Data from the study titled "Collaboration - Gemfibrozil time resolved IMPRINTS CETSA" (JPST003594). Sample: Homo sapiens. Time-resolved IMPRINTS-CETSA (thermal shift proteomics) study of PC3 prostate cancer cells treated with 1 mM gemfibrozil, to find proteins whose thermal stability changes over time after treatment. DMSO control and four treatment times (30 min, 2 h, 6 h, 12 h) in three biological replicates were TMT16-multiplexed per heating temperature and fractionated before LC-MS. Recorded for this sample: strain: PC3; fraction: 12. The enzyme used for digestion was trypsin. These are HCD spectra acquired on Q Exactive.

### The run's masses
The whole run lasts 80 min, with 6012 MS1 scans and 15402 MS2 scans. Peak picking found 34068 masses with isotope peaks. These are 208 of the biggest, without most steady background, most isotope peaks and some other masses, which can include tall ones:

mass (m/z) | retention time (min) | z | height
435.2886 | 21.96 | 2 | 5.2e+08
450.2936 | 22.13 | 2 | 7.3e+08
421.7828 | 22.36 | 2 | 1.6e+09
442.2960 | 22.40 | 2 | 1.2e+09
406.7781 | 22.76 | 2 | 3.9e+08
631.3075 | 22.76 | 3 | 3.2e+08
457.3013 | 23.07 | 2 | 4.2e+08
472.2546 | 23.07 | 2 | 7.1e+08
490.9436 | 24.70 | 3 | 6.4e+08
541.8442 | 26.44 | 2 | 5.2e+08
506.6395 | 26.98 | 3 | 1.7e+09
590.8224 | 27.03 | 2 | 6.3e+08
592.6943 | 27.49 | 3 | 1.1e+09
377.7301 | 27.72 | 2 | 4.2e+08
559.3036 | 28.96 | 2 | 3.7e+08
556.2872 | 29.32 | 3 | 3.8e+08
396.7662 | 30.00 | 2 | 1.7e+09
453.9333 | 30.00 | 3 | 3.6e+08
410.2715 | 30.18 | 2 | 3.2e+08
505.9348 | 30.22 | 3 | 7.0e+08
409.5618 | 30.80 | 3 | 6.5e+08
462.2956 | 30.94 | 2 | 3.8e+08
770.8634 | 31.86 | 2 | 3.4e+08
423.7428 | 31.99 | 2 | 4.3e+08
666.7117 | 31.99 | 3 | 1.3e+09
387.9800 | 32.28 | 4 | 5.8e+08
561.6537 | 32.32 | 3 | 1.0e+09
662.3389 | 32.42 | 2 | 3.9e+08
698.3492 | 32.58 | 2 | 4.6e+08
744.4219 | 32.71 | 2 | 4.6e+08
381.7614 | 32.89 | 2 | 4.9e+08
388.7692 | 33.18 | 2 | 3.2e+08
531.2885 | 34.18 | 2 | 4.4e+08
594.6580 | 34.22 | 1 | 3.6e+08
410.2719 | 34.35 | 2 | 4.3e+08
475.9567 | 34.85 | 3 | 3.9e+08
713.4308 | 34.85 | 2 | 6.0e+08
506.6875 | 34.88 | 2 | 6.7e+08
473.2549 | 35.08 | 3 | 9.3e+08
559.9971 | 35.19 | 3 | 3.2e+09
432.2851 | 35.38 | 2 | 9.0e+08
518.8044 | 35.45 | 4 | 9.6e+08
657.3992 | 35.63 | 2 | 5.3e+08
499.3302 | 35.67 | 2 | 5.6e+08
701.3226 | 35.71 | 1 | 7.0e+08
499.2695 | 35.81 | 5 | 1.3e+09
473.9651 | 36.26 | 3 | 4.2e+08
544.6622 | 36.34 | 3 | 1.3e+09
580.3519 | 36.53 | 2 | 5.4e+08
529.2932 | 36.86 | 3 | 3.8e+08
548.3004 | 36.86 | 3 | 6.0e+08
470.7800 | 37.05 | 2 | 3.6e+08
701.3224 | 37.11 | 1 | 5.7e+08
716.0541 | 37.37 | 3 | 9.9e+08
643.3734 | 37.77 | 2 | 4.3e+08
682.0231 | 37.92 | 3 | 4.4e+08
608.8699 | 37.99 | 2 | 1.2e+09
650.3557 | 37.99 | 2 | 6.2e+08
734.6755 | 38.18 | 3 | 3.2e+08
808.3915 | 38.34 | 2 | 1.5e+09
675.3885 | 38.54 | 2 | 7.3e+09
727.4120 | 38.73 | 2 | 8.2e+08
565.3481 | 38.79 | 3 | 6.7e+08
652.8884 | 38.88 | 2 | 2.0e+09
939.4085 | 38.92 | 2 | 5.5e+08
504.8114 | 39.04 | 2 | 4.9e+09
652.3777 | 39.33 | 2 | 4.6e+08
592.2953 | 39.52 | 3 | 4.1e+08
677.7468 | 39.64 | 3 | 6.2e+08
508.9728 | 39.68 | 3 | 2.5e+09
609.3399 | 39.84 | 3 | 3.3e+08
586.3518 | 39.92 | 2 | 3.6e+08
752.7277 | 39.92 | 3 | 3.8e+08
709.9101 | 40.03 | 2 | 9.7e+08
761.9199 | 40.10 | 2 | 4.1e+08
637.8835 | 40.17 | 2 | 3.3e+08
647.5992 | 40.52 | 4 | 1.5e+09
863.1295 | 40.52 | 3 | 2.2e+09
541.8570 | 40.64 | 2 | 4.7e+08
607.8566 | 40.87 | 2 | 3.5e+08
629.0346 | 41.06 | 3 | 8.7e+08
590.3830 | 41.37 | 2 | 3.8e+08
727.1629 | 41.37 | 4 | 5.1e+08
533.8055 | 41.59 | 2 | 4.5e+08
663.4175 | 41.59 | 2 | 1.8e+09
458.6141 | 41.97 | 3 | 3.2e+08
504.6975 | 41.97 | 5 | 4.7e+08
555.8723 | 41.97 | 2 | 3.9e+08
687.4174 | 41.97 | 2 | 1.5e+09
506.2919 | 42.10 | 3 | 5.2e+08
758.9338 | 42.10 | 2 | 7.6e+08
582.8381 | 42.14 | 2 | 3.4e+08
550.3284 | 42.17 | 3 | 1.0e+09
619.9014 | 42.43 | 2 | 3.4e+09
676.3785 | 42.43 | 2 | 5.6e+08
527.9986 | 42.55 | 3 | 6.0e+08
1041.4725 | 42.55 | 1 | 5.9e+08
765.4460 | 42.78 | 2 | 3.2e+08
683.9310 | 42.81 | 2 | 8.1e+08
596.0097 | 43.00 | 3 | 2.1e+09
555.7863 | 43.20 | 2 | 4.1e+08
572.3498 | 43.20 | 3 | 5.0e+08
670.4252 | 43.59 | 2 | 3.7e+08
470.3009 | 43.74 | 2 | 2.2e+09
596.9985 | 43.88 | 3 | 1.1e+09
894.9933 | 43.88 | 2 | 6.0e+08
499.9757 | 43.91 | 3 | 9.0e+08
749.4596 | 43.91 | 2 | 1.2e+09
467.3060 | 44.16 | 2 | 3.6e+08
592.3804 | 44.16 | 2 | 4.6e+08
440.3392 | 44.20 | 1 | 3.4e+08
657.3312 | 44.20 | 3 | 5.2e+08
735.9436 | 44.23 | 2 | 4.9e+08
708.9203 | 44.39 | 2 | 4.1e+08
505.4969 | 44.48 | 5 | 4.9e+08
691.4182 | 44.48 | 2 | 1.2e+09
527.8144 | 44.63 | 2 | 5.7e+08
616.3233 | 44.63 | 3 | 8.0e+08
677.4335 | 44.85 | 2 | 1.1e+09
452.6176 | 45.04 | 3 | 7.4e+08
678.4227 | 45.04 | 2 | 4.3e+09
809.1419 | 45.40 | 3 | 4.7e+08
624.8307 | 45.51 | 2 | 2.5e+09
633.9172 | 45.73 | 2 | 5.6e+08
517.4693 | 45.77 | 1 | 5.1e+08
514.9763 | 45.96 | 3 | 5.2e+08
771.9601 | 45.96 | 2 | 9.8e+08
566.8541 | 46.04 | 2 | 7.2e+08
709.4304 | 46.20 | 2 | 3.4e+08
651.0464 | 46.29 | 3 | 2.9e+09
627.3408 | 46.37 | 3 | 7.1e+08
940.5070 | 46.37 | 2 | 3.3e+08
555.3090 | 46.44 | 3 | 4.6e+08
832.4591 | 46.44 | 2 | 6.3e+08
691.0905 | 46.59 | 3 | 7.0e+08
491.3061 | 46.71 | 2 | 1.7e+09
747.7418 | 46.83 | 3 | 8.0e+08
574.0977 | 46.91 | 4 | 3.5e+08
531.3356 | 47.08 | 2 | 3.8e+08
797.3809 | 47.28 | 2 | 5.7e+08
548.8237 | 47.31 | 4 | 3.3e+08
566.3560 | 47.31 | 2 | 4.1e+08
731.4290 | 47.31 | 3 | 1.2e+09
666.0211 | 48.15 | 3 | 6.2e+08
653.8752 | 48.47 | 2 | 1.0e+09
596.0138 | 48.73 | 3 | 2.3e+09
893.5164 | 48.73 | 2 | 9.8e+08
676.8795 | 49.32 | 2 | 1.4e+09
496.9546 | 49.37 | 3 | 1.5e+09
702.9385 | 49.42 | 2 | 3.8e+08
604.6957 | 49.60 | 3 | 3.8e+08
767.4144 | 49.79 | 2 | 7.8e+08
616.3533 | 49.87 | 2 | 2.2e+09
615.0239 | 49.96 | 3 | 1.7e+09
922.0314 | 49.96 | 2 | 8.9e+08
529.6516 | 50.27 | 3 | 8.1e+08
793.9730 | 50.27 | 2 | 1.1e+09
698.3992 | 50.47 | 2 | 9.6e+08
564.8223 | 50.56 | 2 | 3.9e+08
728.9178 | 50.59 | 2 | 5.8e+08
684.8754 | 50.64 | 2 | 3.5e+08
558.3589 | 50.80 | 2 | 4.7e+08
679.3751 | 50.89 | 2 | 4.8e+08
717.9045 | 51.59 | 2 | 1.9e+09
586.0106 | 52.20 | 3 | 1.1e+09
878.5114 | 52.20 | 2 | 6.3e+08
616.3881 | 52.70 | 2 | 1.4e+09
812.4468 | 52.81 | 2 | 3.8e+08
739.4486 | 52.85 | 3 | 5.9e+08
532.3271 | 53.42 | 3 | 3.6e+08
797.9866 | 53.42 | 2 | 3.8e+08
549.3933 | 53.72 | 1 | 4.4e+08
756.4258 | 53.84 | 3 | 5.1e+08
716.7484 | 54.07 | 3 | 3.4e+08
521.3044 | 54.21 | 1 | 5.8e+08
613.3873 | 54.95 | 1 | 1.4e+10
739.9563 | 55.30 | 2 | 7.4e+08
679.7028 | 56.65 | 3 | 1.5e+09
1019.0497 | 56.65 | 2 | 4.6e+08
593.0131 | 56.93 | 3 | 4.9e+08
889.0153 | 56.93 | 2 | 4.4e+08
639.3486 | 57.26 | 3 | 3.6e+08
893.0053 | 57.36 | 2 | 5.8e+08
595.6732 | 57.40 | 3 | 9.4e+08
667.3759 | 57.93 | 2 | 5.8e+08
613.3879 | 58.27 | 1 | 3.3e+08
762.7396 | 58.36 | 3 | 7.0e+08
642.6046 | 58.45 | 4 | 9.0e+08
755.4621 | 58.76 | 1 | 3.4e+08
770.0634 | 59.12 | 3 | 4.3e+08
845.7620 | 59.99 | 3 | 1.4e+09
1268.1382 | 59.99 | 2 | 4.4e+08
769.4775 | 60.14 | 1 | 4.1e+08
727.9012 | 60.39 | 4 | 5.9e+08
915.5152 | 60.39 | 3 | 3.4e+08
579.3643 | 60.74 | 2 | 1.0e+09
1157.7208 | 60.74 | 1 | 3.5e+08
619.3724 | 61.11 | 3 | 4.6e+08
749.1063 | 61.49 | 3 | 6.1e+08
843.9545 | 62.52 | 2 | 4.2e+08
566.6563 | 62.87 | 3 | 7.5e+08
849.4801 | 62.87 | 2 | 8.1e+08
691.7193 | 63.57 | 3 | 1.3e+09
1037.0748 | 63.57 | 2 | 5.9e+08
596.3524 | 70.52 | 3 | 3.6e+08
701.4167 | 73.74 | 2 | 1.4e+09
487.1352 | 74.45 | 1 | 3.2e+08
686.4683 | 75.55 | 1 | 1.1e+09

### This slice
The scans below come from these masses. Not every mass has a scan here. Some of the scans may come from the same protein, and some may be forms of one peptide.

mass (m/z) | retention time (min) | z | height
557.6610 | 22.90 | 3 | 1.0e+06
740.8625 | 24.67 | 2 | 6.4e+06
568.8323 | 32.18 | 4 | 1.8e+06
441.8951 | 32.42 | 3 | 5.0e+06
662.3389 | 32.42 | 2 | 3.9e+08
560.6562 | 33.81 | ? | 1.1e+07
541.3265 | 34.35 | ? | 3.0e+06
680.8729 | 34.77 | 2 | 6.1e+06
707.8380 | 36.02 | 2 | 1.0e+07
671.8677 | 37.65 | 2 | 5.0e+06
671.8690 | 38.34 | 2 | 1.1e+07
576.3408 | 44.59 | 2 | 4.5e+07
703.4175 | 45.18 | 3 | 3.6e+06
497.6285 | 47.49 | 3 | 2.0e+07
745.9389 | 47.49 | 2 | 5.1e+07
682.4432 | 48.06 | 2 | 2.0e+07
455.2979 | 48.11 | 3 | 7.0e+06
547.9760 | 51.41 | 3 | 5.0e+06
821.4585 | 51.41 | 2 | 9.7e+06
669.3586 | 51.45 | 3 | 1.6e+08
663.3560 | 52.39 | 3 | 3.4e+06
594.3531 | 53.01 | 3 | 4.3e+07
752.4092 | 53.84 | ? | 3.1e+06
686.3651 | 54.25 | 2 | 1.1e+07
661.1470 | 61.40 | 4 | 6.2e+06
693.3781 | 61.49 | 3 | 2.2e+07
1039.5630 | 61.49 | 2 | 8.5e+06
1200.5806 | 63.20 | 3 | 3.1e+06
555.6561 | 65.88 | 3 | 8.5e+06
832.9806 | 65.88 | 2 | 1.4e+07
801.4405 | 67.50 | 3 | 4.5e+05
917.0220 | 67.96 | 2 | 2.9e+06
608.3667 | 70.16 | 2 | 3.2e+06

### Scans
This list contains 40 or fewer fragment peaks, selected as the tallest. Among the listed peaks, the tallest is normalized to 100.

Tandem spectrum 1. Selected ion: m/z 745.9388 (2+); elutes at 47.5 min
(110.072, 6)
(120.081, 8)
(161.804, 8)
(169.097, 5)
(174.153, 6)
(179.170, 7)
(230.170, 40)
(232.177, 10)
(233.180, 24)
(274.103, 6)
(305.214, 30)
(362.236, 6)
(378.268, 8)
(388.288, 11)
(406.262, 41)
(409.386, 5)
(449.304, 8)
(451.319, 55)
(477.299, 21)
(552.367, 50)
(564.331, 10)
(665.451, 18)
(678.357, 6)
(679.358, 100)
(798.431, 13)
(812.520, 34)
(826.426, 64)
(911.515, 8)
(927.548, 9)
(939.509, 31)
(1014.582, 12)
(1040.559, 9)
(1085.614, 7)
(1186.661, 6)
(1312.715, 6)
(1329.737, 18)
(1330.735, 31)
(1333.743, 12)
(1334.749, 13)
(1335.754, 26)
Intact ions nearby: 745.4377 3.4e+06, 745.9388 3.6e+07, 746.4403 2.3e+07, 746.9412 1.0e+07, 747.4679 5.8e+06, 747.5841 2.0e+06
Explained peaks: 120.081 (F immonium); 274.103 (int ASD); 305.214 (intact tag); 378.268 (a1); 406.262 (b1); 449.304 (a2); 451.319 (y1); 477.299 (b2); 552.367 (y2); 564.331 (b3); 665.451 (y3); 679.358 (b4); 798.431 (a5); 812.520 (y4); 826.426 (b5); 911.515 (a6); 927.548 (y5); 939.509 (b6); 1014.582 (y6); 1040.559 (b7); 1085.614 (y7)
Putative peptide: [+304.2071]-TASDFITK[+304.2071] - 99%
From: Gelsolin (GSN, P06396)

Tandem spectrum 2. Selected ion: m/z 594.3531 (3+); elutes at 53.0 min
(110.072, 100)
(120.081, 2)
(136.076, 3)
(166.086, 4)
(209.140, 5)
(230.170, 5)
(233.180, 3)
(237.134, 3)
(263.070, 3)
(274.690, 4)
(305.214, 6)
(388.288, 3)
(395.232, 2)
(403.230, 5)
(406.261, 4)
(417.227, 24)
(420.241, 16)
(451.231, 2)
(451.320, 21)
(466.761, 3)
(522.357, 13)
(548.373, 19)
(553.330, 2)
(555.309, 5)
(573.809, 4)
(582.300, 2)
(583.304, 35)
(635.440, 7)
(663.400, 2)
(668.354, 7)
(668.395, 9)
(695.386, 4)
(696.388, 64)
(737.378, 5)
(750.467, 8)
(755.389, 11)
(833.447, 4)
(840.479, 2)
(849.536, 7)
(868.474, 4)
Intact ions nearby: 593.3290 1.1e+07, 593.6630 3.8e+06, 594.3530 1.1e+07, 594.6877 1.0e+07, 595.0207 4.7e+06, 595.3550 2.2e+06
Explained peaks: 110.072 (H immonium); 136.076 (Y immonium); 209.140 (int HV-CO); 237.134 (int HV); 305.214 (intact tag); 417.227 (b4++); 420.241 (b1); 451.231 (int HVVD); 451.320 (y1); 466.761 (b5++); 522.357 (y2); 555.309 (a2); 573.809 (b7++); 583.304 (b2); 635.440 (y3); 668.395 (a3); 696.388 (b3); 750.467 (y4); 833.447 (b4); 849.536 (y5)
Putative peptide: [+304.2071]-DYIHVVDLAK[+304.2071] - 99%
From: UDP-glucose 4-epimerase (GALE, Q14376)
Likely interfering peptide: [+304.2071]-TFDSIVM[+15.9949]DPK[+304.2071] (3+, m/z 592.99): 548.373 (y2); 553.330 (b2); 663.400 (y3); 668.354 (b3); 755.389 (b4); 868.474 (b5)

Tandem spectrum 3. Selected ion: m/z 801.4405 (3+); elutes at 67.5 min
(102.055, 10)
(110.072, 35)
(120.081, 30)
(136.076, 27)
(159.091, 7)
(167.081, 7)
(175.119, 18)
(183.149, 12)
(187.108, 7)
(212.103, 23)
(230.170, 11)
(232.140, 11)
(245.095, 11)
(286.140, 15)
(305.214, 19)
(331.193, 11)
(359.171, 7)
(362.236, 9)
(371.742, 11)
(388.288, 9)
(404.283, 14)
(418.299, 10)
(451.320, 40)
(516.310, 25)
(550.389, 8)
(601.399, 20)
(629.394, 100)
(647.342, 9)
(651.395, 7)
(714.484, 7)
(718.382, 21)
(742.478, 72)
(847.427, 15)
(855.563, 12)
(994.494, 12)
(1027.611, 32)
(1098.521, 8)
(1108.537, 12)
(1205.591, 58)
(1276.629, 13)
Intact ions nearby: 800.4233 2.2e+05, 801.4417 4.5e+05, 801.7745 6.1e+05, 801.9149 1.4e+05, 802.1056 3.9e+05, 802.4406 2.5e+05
Explained peaks: 102.055 (E immonium); 120.081 (F immonium); 175.119 (y1); 212.103 (int PN); 232.140 (y2); 286.140 (int LGD); 305.214 (intact tag); 359.171 (int PNF); 516.310 (b3); 601.399 (a4); 629.394 (b4); 647.342 (y6); 714.484 (a5); 718.382 (y7); 742.478 (b5); 847.427 (y8); 855.563 (b6); 994.494 (y9); 1027.611 (b8); 1108.537 (y10); 1205.591 (y11); 1276.629 (y12)
Putative peptide: [+304.2071]-PGGLLLGDVAPNFEANTTVGR - 98%
From: Peroxiredoxin-6 (PRDX6, P30041)

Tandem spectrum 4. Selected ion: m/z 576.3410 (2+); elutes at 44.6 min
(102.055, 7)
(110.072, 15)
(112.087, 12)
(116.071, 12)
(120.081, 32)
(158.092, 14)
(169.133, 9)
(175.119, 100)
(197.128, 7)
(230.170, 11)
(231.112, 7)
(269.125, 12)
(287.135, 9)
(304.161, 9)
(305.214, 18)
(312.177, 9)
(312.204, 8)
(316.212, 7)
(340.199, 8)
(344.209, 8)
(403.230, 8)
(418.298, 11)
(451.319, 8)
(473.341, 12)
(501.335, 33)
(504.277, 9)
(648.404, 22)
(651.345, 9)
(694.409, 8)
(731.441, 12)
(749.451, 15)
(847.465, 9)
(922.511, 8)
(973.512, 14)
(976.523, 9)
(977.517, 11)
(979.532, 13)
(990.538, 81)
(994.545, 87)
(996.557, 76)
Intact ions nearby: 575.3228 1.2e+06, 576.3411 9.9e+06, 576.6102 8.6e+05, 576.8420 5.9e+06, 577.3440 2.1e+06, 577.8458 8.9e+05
Explained peaks: 102.055 (E immonium); 112.087 (R-NH3 immonium); 120.081 (F immonium); 158.092 (y1-NH3); 175.119 (y1); 287.135 (y2-NH3); 304.161 (y2); 305.214 (intact tag); 403.230 (y3); 473.341 (a2); 501.335 (b2); 504.277 (y4); 648.404 (b3); 651.345 (y5); 731.441 (b4-H2O); 749.451 (b4)
Putative peptide: [+304.2071]-PVFTVER - 99%
From: Lon protease homolog, mitochondrial (LONP1, P36776)

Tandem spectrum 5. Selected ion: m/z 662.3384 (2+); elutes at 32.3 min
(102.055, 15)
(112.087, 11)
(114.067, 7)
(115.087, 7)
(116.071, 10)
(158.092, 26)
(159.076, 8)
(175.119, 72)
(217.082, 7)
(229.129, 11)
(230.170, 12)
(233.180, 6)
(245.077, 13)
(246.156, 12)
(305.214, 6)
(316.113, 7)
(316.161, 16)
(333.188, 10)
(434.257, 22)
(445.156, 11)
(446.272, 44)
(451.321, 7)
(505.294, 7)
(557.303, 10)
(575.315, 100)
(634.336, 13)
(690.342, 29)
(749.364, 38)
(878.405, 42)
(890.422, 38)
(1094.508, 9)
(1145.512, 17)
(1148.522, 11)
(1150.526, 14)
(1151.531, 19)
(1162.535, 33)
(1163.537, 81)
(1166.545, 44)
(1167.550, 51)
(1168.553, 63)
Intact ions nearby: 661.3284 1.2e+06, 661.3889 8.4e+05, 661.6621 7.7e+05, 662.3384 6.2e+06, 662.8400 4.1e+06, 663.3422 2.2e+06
Explained peaks: 102.055 (E immonium); 112.087 (R-NH3 immonium); 158.092 (y1-NH3); 159.076 (int SA); 175.119 (y1); 217.082 (int ED-CO); 229.129 (y2-NH3); 245.077 (int ED); 246.156 (y2); 305.214 (intact tag); 316.113 (int AED); 316.161 (y3-NH3); 333.188 (y3); 434.257 (b1); 445.156 (int AEDE); 446.272 (y4); 505.294 (b2); 557.303 (y5-H2O); 575.315 (y5); 634.336 (b3); 690.342 (y6); 749.364 (b4); 878.405 (b5); 890.422 (y8)
Putative peptide: [+304.2071]-EAEDELSAR - 99%
From: Lon protease homolog, mitochondrial (LONP1, P36776)

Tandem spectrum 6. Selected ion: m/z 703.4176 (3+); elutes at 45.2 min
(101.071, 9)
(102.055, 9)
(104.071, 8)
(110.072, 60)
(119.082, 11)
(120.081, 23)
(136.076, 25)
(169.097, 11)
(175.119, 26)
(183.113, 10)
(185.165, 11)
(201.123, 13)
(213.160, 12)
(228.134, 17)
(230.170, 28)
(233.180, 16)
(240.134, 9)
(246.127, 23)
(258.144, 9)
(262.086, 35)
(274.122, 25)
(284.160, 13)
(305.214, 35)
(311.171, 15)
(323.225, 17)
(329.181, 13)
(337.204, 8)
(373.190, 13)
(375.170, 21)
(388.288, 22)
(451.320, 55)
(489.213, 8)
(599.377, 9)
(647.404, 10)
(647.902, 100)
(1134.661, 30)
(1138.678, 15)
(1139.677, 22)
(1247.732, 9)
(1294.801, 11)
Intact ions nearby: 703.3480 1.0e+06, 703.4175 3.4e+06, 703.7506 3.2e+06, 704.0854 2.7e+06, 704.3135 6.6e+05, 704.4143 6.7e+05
Explained peaks: 101.071 (a2); 102.055 (E immonium); 228.134 (b3); 240.134 (int GVT-H2O); 258.144 (int GVT); 305.214 (intact tag); 311.171 (b4-H2O); 329.181 (b4); 373.190 (int C[+57.0215]IV); 375.170 (int TC[+57.0215]I); 451.320 (y1); 489.213 (b5); 599.377 (y5++); 647.902 (y6++); 1294.801 (y6)
Putative peptide: AGVTC[+57.0215]IVLPAENK[+304.2071]K[+304.2071] - 90%
From: Lon protease homolog, mitochondrial (LONP1, P36776)

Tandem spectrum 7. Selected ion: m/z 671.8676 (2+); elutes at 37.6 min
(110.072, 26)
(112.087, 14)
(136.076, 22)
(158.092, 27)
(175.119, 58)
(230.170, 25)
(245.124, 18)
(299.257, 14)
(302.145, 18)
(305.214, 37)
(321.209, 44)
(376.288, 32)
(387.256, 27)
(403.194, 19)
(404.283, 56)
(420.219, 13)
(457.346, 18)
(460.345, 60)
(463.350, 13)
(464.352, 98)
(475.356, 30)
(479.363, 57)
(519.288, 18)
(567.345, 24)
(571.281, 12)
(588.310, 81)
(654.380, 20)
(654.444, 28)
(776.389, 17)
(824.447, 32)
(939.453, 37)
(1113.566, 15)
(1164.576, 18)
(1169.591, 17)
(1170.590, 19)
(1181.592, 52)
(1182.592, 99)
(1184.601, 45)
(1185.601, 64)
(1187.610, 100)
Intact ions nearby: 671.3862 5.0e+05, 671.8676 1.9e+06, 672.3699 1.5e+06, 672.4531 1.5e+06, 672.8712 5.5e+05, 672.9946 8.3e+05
Explained peaks: 112.087 (R-NH3 immonium); 136.076 (Y immonium); 158.092 (y1-NH3); 175.119 (y1); 245.124 (y2-NH3); 302.145 (y3-NH3); 305.214 (intact tag); 376.288 (a1); 403.194 (y4-NH3); 404.283 (b1); 420.219 (y4); 519.288 (y5); 567.345 (b2); 571.281 (y6-NH3); 588.310 (y6); 654.380 (b3); 776.389 (y8); 824.447 (b5); 939.453 (y9)
Putative peptide: [+304.2071]-VYSTS[-18.0106]VTGSR - 80%; [+304.2071]-VYST[-18.0106]SVTGSR - 10%
From: SH3 domain-binding glutamic acid-rich-like protein 3 (SH3BGRL3, Q9H299)

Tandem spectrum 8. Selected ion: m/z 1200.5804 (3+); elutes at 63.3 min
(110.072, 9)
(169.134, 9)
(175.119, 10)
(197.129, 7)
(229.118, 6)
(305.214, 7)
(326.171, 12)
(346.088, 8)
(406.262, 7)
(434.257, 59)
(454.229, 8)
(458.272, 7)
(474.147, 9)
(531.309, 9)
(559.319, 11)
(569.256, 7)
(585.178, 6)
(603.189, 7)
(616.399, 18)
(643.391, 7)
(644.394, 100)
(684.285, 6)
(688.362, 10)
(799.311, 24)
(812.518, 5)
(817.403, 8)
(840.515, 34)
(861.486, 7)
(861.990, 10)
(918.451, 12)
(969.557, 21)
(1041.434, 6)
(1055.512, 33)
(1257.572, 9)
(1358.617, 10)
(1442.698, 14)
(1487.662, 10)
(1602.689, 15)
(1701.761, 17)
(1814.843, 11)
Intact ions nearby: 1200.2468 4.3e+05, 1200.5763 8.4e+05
Explained peaks: 110.072 (H immonium); 169.134 (int PV-CO); 175.119 (y1); 197.129 (int PV); 229.118 (int VE); 305.214 (intact tag); 326.171 (int PVE); 346.088 (int DDD); 406.262 (a1); 434.257 (b1); 454.229 (int PVEQ); 458.272 (y4); 474.147 (int QDDD); 531.309 (b2); 559.319 (y5); 569.256 (int PVEQD); 616.399 (a3); 644.394 (b3); 684.285 (int PVEQDD); 688.362 (y6); 812.518 (a5); 817.403 (y7); 840.515 (b5); 918.451 (y8); 969.557 (b6); 1055.512 (y9); 1257.572 (y11); 1358.617 (y12); 1442.698 (b10); 1487.662 (y13); 1602.689 (y14); 1701.761 (y15); 1814.843 (y16)
Putative peptide: [+304.2071]-EPLPVEQDDDIEVIVDETSDHTEETSPVR with an M+2 precursor - 99%
From: Autophagy-related protein 16-1 (ATG16L1, Q676U5)

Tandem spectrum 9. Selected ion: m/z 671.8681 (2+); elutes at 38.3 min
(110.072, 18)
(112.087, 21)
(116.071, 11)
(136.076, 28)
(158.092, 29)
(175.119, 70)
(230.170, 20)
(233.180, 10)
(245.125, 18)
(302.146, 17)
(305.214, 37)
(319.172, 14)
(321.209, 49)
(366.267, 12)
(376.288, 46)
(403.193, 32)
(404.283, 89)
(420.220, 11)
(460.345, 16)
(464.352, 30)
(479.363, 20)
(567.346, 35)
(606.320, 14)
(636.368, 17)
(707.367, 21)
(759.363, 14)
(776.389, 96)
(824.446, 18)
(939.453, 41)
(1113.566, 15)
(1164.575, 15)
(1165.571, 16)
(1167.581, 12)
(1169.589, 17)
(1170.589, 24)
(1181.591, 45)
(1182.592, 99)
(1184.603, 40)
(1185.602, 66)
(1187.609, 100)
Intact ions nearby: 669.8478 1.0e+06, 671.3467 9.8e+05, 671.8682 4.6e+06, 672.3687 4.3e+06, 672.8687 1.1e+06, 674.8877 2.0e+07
Explained peaks: 112.087 (R-NH3 immonium); 136.076 (Y immonium); 158.092 (y1-NH3); 175.119 (y1); 245.125 (y2-NH3); 302.146 (y3-NH3); 305.214 (intact tag); 319.172 (y3); 376.288 (a1); 403.193 (y4-NH3); 404.283 (b1); 420.220 (y4); 567.346 (b2); 606.320 (y6); 636.368 (b3); 707.367 (y7); 759.363 (y8-NH3); 776.389 (y8); 824.446 (b5); 939.453 (y9)
Putative peptide: [+304.2071]-VYS[-18.0106]TSVTGSR - 90%
From: SH3 domain-binding glutamic acid-rich-like protein 3 (SH3BGRL3, Q9H299)

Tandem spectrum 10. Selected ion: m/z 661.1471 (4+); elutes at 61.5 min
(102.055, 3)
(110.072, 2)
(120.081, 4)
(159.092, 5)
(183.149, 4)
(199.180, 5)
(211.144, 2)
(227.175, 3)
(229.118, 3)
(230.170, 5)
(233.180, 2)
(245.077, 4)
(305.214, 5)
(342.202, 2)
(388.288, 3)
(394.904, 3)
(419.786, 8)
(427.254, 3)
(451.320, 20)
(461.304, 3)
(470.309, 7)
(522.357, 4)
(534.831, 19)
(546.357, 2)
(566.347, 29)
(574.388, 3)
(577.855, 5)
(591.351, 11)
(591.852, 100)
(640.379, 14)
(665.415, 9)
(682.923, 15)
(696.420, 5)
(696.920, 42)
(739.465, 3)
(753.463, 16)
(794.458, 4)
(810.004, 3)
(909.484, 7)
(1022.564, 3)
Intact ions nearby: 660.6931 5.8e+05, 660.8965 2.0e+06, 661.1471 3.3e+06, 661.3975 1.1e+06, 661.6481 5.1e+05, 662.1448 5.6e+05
Explained peaks: 102.055 (E immonium); 183.149 (int PL-CO); 199.180 (int LI-CO); 211.144 (int PL); 227.175 (int LI); 229.118 (int ID); 245.077 (int DE); 305.214 (intact tag); 342.202 (int LID); 419.786 (b2++); 451.320 (y1); 461.304 (b3-H2O++); 470.309 (b3++); 534.831 (b4++); 566.347 (y2); 591.852 (b5++); 640.379 (b6++); 665.415 (y3); 696.920 (b7++); 753.463 (b8++); 794.458 (y4); 810.004 (b9++); 909.484 (y5); 1022.564 (y6)
Putative peptide: [+304.2071]-TK[+304.2071]TENPLILIDEVDK[+304.2071] with an M+1 precursor - 99%
From: Lon protease homolog, mitochondrial (LONP1, P36776)

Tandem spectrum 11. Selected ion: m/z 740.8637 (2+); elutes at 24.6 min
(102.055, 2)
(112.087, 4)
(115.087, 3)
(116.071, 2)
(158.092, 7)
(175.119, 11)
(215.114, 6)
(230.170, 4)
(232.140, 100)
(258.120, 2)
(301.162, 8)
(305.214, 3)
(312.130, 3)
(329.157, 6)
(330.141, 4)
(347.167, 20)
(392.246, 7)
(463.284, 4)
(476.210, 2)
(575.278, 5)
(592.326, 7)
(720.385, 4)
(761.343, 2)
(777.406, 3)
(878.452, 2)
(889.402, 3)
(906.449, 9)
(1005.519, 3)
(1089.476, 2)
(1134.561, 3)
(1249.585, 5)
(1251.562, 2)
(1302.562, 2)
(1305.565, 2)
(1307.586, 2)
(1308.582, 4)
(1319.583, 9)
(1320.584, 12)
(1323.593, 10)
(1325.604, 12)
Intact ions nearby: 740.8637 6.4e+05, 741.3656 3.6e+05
Explained peaks: 102.055 (E immonium); 112.087 (R-NH3 immonium); 158.092 (y1-NH3); 175.119 (y1); 215.114 (y2-NH3); 232.140 (y2); 305.214 (intact tag); 329.157 (y3-H2O); 330.141 (y3-NH3); 347.167 (y3); 392.246 (b1); 463.284 (b2); 476.210 (y4); 575.278 (y5); 592.326 (b3); 720.385 (b4); 761.343 (y7); 777.406 (b5); 878.452 (a6); 889.402 (y8); 906.449 (b6); 1005.519 (b7); 1089.476 (y10); 1134.561 (b8); 1249.585 (b9)
Putative peptide: [+304.2071]-SAEQGEVEN[+0.9840]GR - 99%
From: Trafficking protein particle complex subunit 6B (TRAPPC6B, Q86SZ2)

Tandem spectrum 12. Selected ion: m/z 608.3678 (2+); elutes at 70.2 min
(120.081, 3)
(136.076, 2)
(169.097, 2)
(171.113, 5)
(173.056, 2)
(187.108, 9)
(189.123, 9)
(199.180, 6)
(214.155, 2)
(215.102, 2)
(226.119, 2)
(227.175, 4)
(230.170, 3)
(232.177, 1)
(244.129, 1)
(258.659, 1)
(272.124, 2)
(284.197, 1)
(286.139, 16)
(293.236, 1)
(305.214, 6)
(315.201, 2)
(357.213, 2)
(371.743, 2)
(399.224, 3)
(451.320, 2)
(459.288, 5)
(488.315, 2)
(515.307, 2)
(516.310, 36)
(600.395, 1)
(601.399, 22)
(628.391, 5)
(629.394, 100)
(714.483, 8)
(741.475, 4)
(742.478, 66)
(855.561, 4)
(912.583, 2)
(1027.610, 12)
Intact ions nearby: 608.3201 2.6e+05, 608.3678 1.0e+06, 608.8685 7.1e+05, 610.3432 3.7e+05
Relative to scan 3, the neutral mass is about 1186.58 Da lighter. Recurring here: that scan's b3, b4, b5, b6 and b8.
Explained peaks: 171.113 (y2-H2O); 173.056 (int GD); 187.108 (int DV-CO); 189.123 (y2); 199.180 (int LL-CO); 215.102 (int DV); 227.175 (int LL); 272.124 (int GDV); 284.197 (int GLL); 286.139 (y3-H2O); 305.214 (intact tag); 399.224 (int LLGD); 459.288 (b2); 488.315 (a3); 516.310 (b3); 601.399 (a4); 629.394 (b4); 714.483 (a5); 742.478 (b5); 855.561 (b6); 912.583 (b7); 1027.610 (b8)
Putative peptide: [+304.2071]-PGGLLLGDVA - 99%
From: Peroxiredoxin-6 (PRDX6, P30041)

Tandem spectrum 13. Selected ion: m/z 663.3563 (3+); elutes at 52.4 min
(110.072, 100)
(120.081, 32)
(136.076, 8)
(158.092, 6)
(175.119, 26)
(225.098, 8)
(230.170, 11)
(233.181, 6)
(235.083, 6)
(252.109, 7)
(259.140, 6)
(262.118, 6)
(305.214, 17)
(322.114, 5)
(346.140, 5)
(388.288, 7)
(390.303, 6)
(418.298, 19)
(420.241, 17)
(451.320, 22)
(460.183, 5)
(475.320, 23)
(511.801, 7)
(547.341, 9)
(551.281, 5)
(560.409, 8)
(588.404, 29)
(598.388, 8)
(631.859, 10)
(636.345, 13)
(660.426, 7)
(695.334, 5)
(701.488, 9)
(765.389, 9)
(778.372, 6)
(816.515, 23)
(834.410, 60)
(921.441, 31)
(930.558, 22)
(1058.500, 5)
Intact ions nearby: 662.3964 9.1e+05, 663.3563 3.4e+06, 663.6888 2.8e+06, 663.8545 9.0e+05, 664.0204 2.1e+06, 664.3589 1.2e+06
Explained peaks: 110.072 (H immonium); 120.081 (F immonium); 158.092 (y1-NH3); 175.119 (y1); 225.098 (int HS); 252.109 (int NH); 259.140 (y2-NH3); 262.118 (int FN); 305.214 (intact tag); 346.140 (int S[-18.0106]EF); 390.303 (a1); 418.298 (b1); 460.183 (int S[-18.0106]EFN); 475.320 (b2); 560.409 (a3); 588.404 (b3); 636.345 (y5); 701.488 (b4); 765.389 (y6); 816.515 (b5); 834.410 (y7); 921.441 (y8); 930.558 (b6); 1058.500 (y9)
Putative peptide: [+304.2071]-LGLLDNHSS[-18.0106]EFNVTR - 85%
From: Lon protease homolog, mitochondrial (LONP1, P36776)

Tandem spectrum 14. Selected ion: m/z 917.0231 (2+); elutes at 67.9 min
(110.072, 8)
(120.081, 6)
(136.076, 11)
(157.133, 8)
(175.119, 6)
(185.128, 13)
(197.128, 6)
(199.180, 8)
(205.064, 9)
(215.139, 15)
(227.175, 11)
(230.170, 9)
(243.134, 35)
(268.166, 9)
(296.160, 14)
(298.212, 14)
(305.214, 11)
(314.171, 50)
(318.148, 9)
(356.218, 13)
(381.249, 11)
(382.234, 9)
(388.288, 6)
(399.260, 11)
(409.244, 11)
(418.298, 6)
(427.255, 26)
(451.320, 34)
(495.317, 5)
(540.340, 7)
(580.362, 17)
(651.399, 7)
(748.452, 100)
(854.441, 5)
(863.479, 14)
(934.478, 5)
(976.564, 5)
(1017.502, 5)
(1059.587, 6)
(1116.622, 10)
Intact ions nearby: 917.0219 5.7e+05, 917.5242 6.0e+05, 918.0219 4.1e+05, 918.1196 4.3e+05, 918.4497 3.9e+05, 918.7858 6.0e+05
Explained peaks: 157.133 (int LA-CO); 185.128 (int LA); 199.180 (int IL-CO); 205.064 (int GM[+15.9949]); 215.139 (a2); 227.175 (int IL); 243.134 (b2); 296.160 (b3-H2O); 298.212 (int LAI); 305.214 (intact tag); 314.171 (b3); 318.148 (int LGM[+15.9949]); 399.260 (a4); 409.244 (b4-H2O); 427.255 (b4); 451.320 (y1); 540.340 (b5); 580.362 (y2); 651.399 (y3); 748.452 (y4); 863.479 (y5); 976.564 (y6); 1116.622 (y8-CH4SO)
Putative peptide: ELAILLGM[+15.9949]LDPAEK[+304.2071] - 99%
From: Peroxiredoxin-6 (PRDX6, P30041)

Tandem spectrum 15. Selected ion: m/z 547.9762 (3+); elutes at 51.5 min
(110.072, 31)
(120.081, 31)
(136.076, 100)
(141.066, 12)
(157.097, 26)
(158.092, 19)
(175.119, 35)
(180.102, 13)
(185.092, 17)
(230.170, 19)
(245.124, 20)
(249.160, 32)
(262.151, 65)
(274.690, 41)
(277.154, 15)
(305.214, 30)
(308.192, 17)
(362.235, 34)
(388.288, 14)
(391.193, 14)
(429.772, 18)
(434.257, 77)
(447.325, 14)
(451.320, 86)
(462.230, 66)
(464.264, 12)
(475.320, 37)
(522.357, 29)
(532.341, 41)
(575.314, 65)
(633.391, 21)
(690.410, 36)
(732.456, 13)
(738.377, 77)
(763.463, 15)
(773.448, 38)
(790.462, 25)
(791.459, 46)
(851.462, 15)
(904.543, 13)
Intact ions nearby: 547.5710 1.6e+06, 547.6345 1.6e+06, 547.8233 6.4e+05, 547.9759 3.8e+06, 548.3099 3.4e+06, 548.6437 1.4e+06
Explained peaks: 136.076 (Y immonium); 158.092 (y1-NH3); 175.119 (y1); 245.124 (y2-NH3); 249.160 (int LY-CO); 262.151 (y2); 277.154 (int LY); 305.214 (intact tag); 362.235 (b1); 391.193 (y3); 447.325 (a2); 462.230 (y4); 475.320 (b2); 532.341 (b3); 575.314 (y5); 633.391 (b4); 690.410 (b5); 738.377 (y6); 763.463 (a6); 773.448 (b6-H2O); 791.459 (b6); 851.462 (y7); 904.543 (b7)
Putative peptide: [+304.2071]-GLGTGTLYIAESR - 99%
From: Methylosome subunit pICln (CLNS1A, P54105)

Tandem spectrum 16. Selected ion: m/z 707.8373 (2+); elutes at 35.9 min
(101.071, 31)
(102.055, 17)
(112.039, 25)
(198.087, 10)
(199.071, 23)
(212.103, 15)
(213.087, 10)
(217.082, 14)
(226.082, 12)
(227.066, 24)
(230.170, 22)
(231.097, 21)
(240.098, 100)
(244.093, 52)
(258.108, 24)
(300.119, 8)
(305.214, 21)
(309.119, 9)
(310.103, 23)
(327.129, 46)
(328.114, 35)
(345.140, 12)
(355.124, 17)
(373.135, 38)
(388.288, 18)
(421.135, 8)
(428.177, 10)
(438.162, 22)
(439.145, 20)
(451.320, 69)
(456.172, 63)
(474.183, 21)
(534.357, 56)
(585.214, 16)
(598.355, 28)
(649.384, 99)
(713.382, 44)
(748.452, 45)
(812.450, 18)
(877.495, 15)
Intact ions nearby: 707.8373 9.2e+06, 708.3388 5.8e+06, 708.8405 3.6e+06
Explained peaks: 101.071 (Q immonium); 102.055 (a1); 199.071 (int DT-H2O); 213.087 (int TE-H2O); 217.082 (int DT); 231.097 (int TE); 240.098 (b2-H2O); 244.093 (int QD); 258.108 (b2); 305.214 (intact tag); 345.140 (a3); 355.124 (b3-H2O); 373.135 (b3); 451.320 (y1); 456.172 (b4-H2O); 474.183 (b4); 534.357 (y2-CH4SO); 585.214 (b5-H2O); 598.355 (y2); 649.384 (y3-CH4SO); 713.382 (y3); 748.452 (y4-CH4SO); 812.450 (y4); 877.495 (y5-CH4SO)
Putative peptide: [+42.0106]-SQDTEVDM[+15.9949]K[+304.2071] - 99%
From: Amino acid transporter heavy chain SLC3A2 (SLC3A2, P08195)

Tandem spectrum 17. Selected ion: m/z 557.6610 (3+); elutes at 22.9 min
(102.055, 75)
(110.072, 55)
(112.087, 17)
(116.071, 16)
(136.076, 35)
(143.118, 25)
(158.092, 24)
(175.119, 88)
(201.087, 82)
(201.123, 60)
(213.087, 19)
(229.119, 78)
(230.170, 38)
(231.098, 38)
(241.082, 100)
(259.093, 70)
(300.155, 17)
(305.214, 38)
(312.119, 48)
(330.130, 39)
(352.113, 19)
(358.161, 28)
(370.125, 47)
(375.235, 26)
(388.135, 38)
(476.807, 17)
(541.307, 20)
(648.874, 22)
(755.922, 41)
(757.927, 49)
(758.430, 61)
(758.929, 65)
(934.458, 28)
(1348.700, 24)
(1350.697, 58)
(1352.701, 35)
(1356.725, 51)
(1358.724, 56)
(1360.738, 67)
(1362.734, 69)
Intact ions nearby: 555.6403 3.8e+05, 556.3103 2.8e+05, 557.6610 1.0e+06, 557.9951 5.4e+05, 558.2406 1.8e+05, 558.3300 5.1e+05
Explained peaks: 102.055 (E immonium); 112.087 (R-NH3 immonium); 158.092 (y1-NH3); 175.119 (y1); 305.214 (intact tag); 375.235 (y3); 476.807 (b3++); 648.874 (b6++); 934.458 (y8)
Putative peptide: [+304.2071]-K[+304.2071]SQQSEVTR - 70%
From: SH3 domain-binding glutamic acid-rich-like protein 3 (SH3BGRL3, Q9H299), if the peptide is right

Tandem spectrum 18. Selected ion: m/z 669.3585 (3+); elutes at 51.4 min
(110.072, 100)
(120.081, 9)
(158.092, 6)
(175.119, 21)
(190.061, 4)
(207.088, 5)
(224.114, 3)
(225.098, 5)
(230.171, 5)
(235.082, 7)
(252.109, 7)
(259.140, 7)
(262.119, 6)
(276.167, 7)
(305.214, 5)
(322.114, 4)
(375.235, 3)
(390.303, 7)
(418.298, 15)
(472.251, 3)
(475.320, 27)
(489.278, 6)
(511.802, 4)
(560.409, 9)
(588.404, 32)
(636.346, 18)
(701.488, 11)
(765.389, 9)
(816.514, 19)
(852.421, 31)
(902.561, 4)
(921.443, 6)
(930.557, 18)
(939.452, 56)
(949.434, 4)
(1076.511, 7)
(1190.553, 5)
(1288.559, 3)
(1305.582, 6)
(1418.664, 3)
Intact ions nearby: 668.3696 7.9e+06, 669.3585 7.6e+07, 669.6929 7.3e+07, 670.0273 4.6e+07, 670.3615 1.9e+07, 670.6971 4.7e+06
Relative to scan 13, the neutral mass is about 18.01 Da heavier. Recurring here: that scan's b2, b3, b4, b5, b6, y1, y5 and y6. Moved by the same mass: scan 13's y7 to 852.421, y8 to 939.452, y9 to 1076.511.
Explained peaks: 110.072 (H immonium); 120.081 (F immonium); 158.092 (y1-NH3); 175.119 (y1); 207.088 (int HS-H2O); 224.114 (int NH-CO); 225.098 (int HS); 252.109 (int NH); 259.140 (y2-NH3); 262.119 (int FN); 276.167 (y2); 305.214 (intact tag); 375.235 (y3); 390.303 (a1); 418.298 (b1); 472.251 (y4-NH3); 475.320 (b2); 489.278 (y4); 560.409 (a3); 588.404 (b3); 636.346 (y5); 701.488 (b4); 765.389 (y6); 816.514 (b5); 852.421 (y7); 902.561 (a6); 921.443 (y8-H2O); 930.557 (b6); 939.452 (y8); 1076.511 (y9); 1190.553 (y10); 1288.559 (y11-NH3); 1305.582 (y11); 1418.664 (y12)
Putative peptide: [+304.2071]-LGLLDNHSSEFNVTR - 99%
From: Lon protease homolog, mitochondrial (LONP1, P36776)

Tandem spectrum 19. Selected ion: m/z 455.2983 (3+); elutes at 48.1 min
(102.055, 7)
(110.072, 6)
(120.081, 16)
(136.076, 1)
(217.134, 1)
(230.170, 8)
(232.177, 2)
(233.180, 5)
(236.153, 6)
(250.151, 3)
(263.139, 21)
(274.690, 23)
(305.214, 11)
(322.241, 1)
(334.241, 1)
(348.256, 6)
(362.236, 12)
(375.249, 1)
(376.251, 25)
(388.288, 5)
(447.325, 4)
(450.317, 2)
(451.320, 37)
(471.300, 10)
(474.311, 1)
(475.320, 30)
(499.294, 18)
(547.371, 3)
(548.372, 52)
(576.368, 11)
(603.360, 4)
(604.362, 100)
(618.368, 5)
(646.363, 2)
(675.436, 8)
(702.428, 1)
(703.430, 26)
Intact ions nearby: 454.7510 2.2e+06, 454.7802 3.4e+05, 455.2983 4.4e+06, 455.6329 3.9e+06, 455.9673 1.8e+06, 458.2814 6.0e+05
Explained peaks: 102.055 (E immonium); 274.690 (y2++); 305.214 (intact tag); 348.256 (a1); 376.251 (b1); 447.325 (a2); 451.320 (y1); 475.320 (b2); 548.372 (y2); 576.368 (a3); 604.362 (b3); 675.436 (a4); 703.430 (b4)
Putative peptide: [+304.2071]-AVEVLPK[+304.2071] - 99%
From: Gelsolin (GSN, P06396)

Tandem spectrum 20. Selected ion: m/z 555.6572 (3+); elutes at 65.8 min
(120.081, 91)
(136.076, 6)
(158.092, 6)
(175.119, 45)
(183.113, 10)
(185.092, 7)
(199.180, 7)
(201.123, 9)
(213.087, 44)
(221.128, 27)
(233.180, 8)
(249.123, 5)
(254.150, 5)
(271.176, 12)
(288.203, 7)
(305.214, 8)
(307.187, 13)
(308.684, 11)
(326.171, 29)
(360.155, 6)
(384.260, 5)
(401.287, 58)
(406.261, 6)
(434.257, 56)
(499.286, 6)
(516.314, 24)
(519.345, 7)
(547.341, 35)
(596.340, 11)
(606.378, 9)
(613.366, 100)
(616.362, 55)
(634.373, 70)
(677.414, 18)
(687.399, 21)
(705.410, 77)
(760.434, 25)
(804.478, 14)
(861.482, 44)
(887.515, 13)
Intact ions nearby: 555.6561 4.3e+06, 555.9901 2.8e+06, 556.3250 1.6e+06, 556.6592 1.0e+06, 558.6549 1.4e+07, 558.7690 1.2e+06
Explained peaks: 120.081 (F immonium); 158.092 (y1-NH3); 175.119 (y1); 183.113 (int LS-H2O); 185.092 (int PD-CO); 201.123 (int LS); 213.087 (int PD); 221.128 (int TF-CO); 249.123 (int TF); 271.176 (y2-NH3); 288.203 (y2); 305.214 (intact tag); 307.187 (y5++); 326.171 (int PDI); 360.155 (int FPD); 384.260 (y3-NH3); 401.287 (y3); 406.261 (a1); 434.257 (b1); 499.286 (y4-NH3); 516.314 (y4); 519.345 (a2); 547.341 (b2); 596.340 (y5-NH3); 606.378 (a3); 613.366 (y5); 634.373 (b3); 677.414 (a4); 687.399 (b4-H2O); 705.410 (b4); 760.434 (y6); 804.478 (b5); 861.482 (y7); 887.515 (b6-H2O)
Putative peptide: [+304.2071]-ELSAVTFPDIIR - 99%
From: Signal transducer and activator of transcription 1-alpha/beta (STAT1, P42224)

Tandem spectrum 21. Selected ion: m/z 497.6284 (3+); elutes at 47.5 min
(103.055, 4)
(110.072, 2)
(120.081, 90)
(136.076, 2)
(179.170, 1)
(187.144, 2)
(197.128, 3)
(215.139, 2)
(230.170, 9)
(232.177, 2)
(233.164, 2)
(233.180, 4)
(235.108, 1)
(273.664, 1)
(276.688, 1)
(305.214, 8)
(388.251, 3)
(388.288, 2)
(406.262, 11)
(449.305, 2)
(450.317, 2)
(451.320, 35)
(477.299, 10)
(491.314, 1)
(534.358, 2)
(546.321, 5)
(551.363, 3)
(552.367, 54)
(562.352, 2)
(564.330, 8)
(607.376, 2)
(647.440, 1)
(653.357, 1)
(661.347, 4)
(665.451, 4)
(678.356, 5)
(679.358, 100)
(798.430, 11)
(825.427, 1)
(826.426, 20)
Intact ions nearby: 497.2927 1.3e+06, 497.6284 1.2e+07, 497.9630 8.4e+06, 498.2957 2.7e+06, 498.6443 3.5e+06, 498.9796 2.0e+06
Same neutral mass as scan 1, in a different charge state and at about the same time. Recurring here: scan 1's b1, b2, b3, b4, b5, y1, y2 and y3.
Explained peaks: 120.081 (F immonium); 187.144 (int IT-CO); 197.128 (int IT-H2O); 215.139 (int IT); 276.688 (y2++); 305.214 (intact tag); 406.262 (b1); 449.305 (a2); 451.320 (y1); 477.299 (b2); 534.358 (y2-H2O); 546.321 (b3-H2O); 552.367 (y2); 564.330 (b3); 647.440 (y3-H2O); 661.347 (b4-H2O); 665.451 (y3); 679.358 (b4); 798.430 (a5); 826.426 (b5)
Putative peptide: [+304.2071]-TASDFITK[+304.2071] - 99%
From: Gelsolin (GSN, P06396)

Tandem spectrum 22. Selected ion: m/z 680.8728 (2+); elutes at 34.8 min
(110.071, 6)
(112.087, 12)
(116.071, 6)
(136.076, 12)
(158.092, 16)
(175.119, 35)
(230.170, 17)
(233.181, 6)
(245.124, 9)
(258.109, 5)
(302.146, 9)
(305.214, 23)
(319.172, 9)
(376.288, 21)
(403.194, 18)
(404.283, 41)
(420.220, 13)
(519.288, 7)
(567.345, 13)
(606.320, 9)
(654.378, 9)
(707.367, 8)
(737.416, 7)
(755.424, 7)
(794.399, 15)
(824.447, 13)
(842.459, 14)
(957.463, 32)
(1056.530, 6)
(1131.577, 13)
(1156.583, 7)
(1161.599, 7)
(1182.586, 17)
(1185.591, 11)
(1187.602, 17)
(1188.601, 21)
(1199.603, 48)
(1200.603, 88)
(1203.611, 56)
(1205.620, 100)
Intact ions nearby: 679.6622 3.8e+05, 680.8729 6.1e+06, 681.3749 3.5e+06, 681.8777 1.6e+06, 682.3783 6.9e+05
Relative to scan 9, the neutral mass is about 18.01 Da heavier. Recurring here: scan 9's b1, b2, y1, y3, y4, y6 and y7. Shifted by that mass: scan 9's b3 to 654.378, b5 to 842.459, y8 to 794.399, y9 to 957.463.
Explained peaks: 112.087 (R-NH3 immonium); 136.076 (Y immonium); 158.092 (y1-NH3); 175.119 (y1); 245.124 (y2-NH3); 302.146 (y3-NH3); 305.214 (intact tag); 319.172 (y3); 376.288 (a1); 403.194 (y4-NH3); 404.283 (b1); 420.220 (y4); 519.288 (y5); 567.345 (b2); 606.320 (y6); 654.378 (b3); 707.367 (y7); 737.416 (b4-H2O); 755.424 (b4); 794.399 (y8); 824.447 (b5-H2O); 842.459 (b5); 957.463 (y9)
Putative peptide: [+304.2071]-VYSTSVTGSR - 99%
From: SH3 domain-binding glutamic acid-rich-like protein 3 (SH3BGRL3, Q9H299)

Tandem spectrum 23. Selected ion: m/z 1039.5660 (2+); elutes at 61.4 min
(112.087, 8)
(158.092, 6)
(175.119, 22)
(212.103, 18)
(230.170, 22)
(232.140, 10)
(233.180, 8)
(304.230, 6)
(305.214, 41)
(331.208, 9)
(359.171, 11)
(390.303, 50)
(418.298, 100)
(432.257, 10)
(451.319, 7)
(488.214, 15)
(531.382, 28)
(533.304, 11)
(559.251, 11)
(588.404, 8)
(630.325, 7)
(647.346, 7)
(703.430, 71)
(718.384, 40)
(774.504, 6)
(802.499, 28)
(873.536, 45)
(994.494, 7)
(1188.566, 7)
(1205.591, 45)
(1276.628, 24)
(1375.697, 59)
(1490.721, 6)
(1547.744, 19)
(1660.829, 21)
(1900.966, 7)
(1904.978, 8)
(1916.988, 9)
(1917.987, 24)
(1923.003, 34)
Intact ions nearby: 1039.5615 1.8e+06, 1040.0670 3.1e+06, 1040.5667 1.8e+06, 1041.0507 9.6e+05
Against scan 3, the neutral mass is about 324.18 Da lighter. The peaks in common include that scan's y1, y2, y6, y7, y9, y11 and y12. Shifted by that mass: scan 3's b5 to 418.298 (b1 here), b6 to 531.382 (b2 here), b8 to 703.430 (b4 here).
Explained peaks: 112.087 (R-NH3 immonium); 158.092 (y1-NH3); 175.119 (y1); 212.103 (int PN); 232.140 (y2); 305.214 (intact tag); 331.208 (y3); 359.171 (int PNF); 390.303 (a1); 418.298 (b1); 432.257 (y4); 488.214 (int PNFE); 531.382 (b2); 533.304 (y5); 559.251 (int PNFEA); 588.404 (b3); 630.325 (y6-NH3); 647.346 (y6); 703.430 (b4); 718.384 (y7); 774.504 (a5); 802.499 (b5); 873.536 (b6); 994.494 (y9); 1188.566 (y11-NH3); 1205.591 (y11); 1276.628 (y12); 1375.697 (y13); 1490.721 (y14); 1547.744 (y15); 1660.829 (y16)
Putative peptide: [+304.2071]-LLGDVAPNFEANTTVGR - 99%
From: Peroxiredoxin-6 (PRDX6, P30041)

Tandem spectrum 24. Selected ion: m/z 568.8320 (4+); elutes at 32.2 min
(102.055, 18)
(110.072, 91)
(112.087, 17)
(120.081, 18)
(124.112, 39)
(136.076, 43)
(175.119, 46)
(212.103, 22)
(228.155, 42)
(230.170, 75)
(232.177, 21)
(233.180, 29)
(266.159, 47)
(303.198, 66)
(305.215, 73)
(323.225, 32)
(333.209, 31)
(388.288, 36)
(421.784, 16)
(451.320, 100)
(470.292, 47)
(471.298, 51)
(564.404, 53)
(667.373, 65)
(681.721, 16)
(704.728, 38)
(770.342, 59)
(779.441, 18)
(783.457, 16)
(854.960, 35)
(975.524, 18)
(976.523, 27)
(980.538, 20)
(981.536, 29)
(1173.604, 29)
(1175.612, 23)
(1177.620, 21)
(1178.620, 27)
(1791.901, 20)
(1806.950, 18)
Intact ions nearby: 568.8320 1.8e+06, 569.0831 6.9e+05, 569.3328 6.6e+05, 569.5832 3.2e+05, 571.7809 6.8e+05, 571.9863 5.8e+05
Explained peaks: 102.055 (E immonium); 112.087 (R-NH3 immonium); 305.215 (intact tag); 451.320 (y1); 470.292 (b3++); 564.404 (y2); 667.373 (y9++); 854.960 (b10++)
Putative peptide: [+304.2071]-K[+304.2071]SN[+0.9840]GRPNETDIK[+304.2071] - 55%
From: DNA (cytosine-5)-methyltransferase 1 (DNMT1, P26358), if the peptide is right

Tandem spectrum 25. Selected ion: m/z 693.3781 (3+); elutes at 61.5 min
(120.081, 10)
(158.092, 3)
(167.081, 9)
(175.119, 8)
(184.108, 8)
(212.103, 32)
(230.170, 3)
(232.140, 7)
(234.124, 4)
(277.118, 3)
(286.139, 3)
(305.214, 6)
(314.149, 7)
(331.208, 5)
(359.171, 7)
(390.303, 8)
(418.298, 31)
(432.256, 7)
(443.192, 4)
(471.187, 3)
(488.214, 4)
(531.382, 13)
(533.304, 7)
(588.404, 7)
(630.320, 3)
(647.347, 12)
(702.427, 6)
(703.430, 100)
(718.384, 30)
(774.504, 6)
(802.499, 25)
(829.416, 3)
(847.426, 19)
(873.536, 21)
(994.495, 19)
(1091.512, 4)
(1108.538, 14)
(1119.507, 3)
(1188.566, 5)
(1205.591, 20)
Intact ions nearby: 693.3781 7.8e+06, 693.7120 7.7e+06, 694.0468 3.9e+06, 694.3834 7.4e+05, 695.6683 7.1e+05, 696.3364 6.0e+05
Same neutral mass as scan 23, in a different charge state and at about the same time. Shared peaks include scan 23's y2, y3, y4, y5, y6, y7, y9 and y11.
Explained peaks: 120.081 (F immonium); 158.092 (y1-NH3); 175.119 (y1); 184.108 (int PN-CO); 212.103 (int PN); 232.140 (y2); 277.118 (int FE); 286.139 (int LGD); 305.214 (intact tag); 331.208 (y3); 359.171 (int PNF); 390.303 (a1); 418.298 (b1); 432.256 (y4); 488.214 (int PNFE); 531.382 (b2); 533.304 (y5); 588.404 (b3); 630.320 (y6-NH3); 647.347 (y6); 703.430 (b4); 718.384 (y7); 774.504 (a5); 802.499 (b5); 829.416 (y8-H2O); 847.426 (y8); 873.536 (b6); 994.495 (y9); 1091.512 (y10-NH3); 1108.538 (y10); 1188.566 (y11-NH3); 1205.591 (y11)
Putative peptide: [+304.2071]-LLGDVAPNFEANTTVGR - 99%
From: Peroxiredoxin-6 (PRDX6, P30041)

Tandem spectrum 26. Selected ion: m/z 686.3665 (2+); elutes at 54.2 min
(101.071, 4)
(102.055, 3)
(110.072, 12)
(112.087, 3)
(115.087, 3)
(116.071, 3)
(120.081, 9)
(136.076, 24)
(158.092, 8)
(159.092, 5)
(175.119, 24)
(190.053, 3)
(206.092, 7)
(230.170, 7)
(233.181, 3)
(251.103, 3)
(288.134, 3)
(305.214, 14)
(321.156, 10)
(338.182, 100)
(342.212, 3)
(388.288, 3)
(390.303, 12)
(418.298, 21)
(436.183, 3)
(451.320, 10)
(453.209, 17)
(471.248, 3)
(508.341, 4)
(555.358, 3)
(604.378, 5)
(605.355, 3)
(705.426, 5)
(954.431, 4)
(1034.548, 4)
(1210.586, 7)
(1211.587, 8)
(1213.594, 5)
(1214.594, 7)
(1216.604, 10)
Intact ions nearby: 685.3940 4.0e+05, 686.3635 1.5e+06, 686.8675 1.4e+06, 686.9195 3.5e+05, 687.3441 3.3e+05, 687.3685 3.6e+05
Explained peaks: 112.087 (R-NH3 immonium); 136.076 (Y immonium); 158.092 (y1-NH3); 159.092 (W immonium); 175.119 (y1); 288.134 (int WT); 305.214 (intact tag); 321.156 (y2-NH3); 338.182 (y2); 390.303 (a1); 418.298 (b1); 436.183 (y3-NH3); 453.209 (y3); 604.378 (b2); 705.426 (b3); 954.431 (y7); 1034.548 (b6)
Putative peptide: [+304.2071]-IWTVDDYR - 99%
From: Autophagy-related protein 16-1 (ATG16L1, Q676U5)

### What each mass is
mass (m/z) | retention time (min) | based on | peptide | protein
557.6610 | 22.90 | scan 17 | [+304.2071]-K[+304.2071]SQQSEVTR (uncertain) | SH3BGRL3, if the peptide is right
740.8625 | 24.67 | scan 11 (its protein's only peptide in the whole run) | [+304.2071]-SAEQGEVEN[+0.9840]GR | TRAPPC6B (rests on one peptide)
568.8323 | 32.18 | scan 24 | [+304.2071]-K[+304.2071]SN[+0.9840]GRPNETDIK[+304.2071] (uncertain) | DNMT1, if the peptide is right
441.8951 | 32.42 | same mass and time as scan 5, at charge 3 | [+304.2071]-EAEDELSAR | LONP1
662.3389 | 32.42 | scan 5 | [+304.2071]-EAEDELSAR | LONP1
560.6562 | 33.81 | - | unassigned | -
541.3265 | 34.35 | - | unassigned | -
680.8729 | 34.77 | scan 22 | [+304.2071]-VYSTSVTGSR | SH3BGRL3
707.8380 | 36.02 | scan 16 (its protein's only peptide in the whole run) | [+42.0106]-SQDTEVDM[+15.9949]K[+304.2071] | SLC3A2 (rests on one peptide)
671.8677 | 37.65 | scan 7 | [+304.2071]-VYSTS[-18.0106]VTGSR (site uncertain) | SH3BGRL3
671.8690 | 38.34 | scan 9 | [+304.2071]-VYS[-18.0106]TSVTGSR | SH3BGRL3
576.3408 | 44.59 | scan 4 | [+304.2071]-PVFTVER | LONP1
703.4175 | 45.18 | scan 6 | AGVTC[+57.0215]IVLPAENK[+304.2071]K[+304.2071] | LONP1
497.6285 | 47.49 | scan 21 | [+304.2071]-TASDFITK[+304.2071] | GSN
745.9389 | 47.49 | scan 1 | [+304.2071]-TASDFITK[+304.2071] | GSN
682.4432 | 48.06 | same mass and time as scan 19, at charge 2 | [+304.2071]-AVEVLPK[+304.2071] | GSN
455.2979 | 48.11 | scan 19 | [+304.2071]-AVEVLPK[+304.2071] | GSN
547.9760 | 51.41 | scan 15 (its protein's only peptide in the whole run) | [+304.2071]-GLGTGTLYIAESR | CLNS1A (rests on one peptide)
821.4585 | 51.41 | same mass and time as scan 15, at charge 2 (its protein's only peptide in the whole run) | [+304.2071]-GLGTGTLYIAESR | CLNS1A (rests on one peptide)
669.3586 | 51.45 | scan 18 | [+304.2071]-LGLLDNHSSEFNVTR | LONP1
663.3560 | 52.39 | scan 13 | [+304.2071]-LGLLDNHSS[-18.0106]EFNVTR | LONP1
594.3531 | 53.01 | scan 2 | [+304.2071]-DYIHVVDLAK[+304.2071] | GALE
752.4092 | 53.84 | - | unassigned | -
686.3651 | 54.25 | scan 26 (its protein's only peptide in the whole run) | [+304.2071]-IWTVDDYR | ATG16L1 (rests on one peptide)
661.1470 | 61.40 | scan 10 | [+304.2071]-TK[+304.2071]TENPLILIDEVDK[+304.2071] with an M+1 precursor | LONP1
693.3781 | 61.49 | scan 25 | [+304.2071]-LLGDVAPNFEANTTVGR | PRDX6
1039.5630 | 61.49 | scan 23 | [+304.2071]-LLGDVAPNFEANTTVGR | PRDX6
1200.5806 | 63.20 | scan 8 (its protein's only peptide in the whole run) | [+304.2071]-EPLPVEQDDDIEVIVDETSDHTEETSPVR with an M+2 precursor | ATG16L1 (rests on one peptide)
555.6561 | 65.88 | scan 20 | [+304.2071]-ELSAVTFPDIIR | STAT1
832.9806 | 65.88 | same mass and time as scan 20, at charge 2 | [+304.2071]-ELSAVTFPDIIR | STAT1
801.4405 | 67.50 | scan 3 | [+304.2071]-PGGLLLGDVAPNFEANTTVGR | PRDX6
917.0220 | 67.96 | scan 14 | ELAILLGM[+15.9949]LDPAEK[+304.2071] | PRDX6
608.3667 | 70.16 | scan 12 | [+304.2071]-PGGLLLGDVA | PRDX6

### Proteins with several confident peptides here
- Scans 1, 19 and 21: 2 peptides of Gelsolin (GSN, P06396). These scans cover residues 361-368 and 578-584 of its 782 residues.
- Scans 3, 12, 14, 23 and 25: 4 peptides of Peroxiredoxin-6 (PRDX6, P30041). These scans cover residues 2-22 and 109-122 of its 224 residues.
- Scans 4, 5, 6, 10, 13 and 18: 5 peptides of Lon protease homolog, mitochondrial (LONP1, P36776). These scans cover residues 245-253, 445-459, 580-594, 749-755 and 905-918 of its 959 residues.
- Scans 8 and 26: 2 peptides of Autophagy-related protein 16-1 (ATG16L1, Q676U5). These scans cover residues 230-258 and 392-399 of its 607 residues.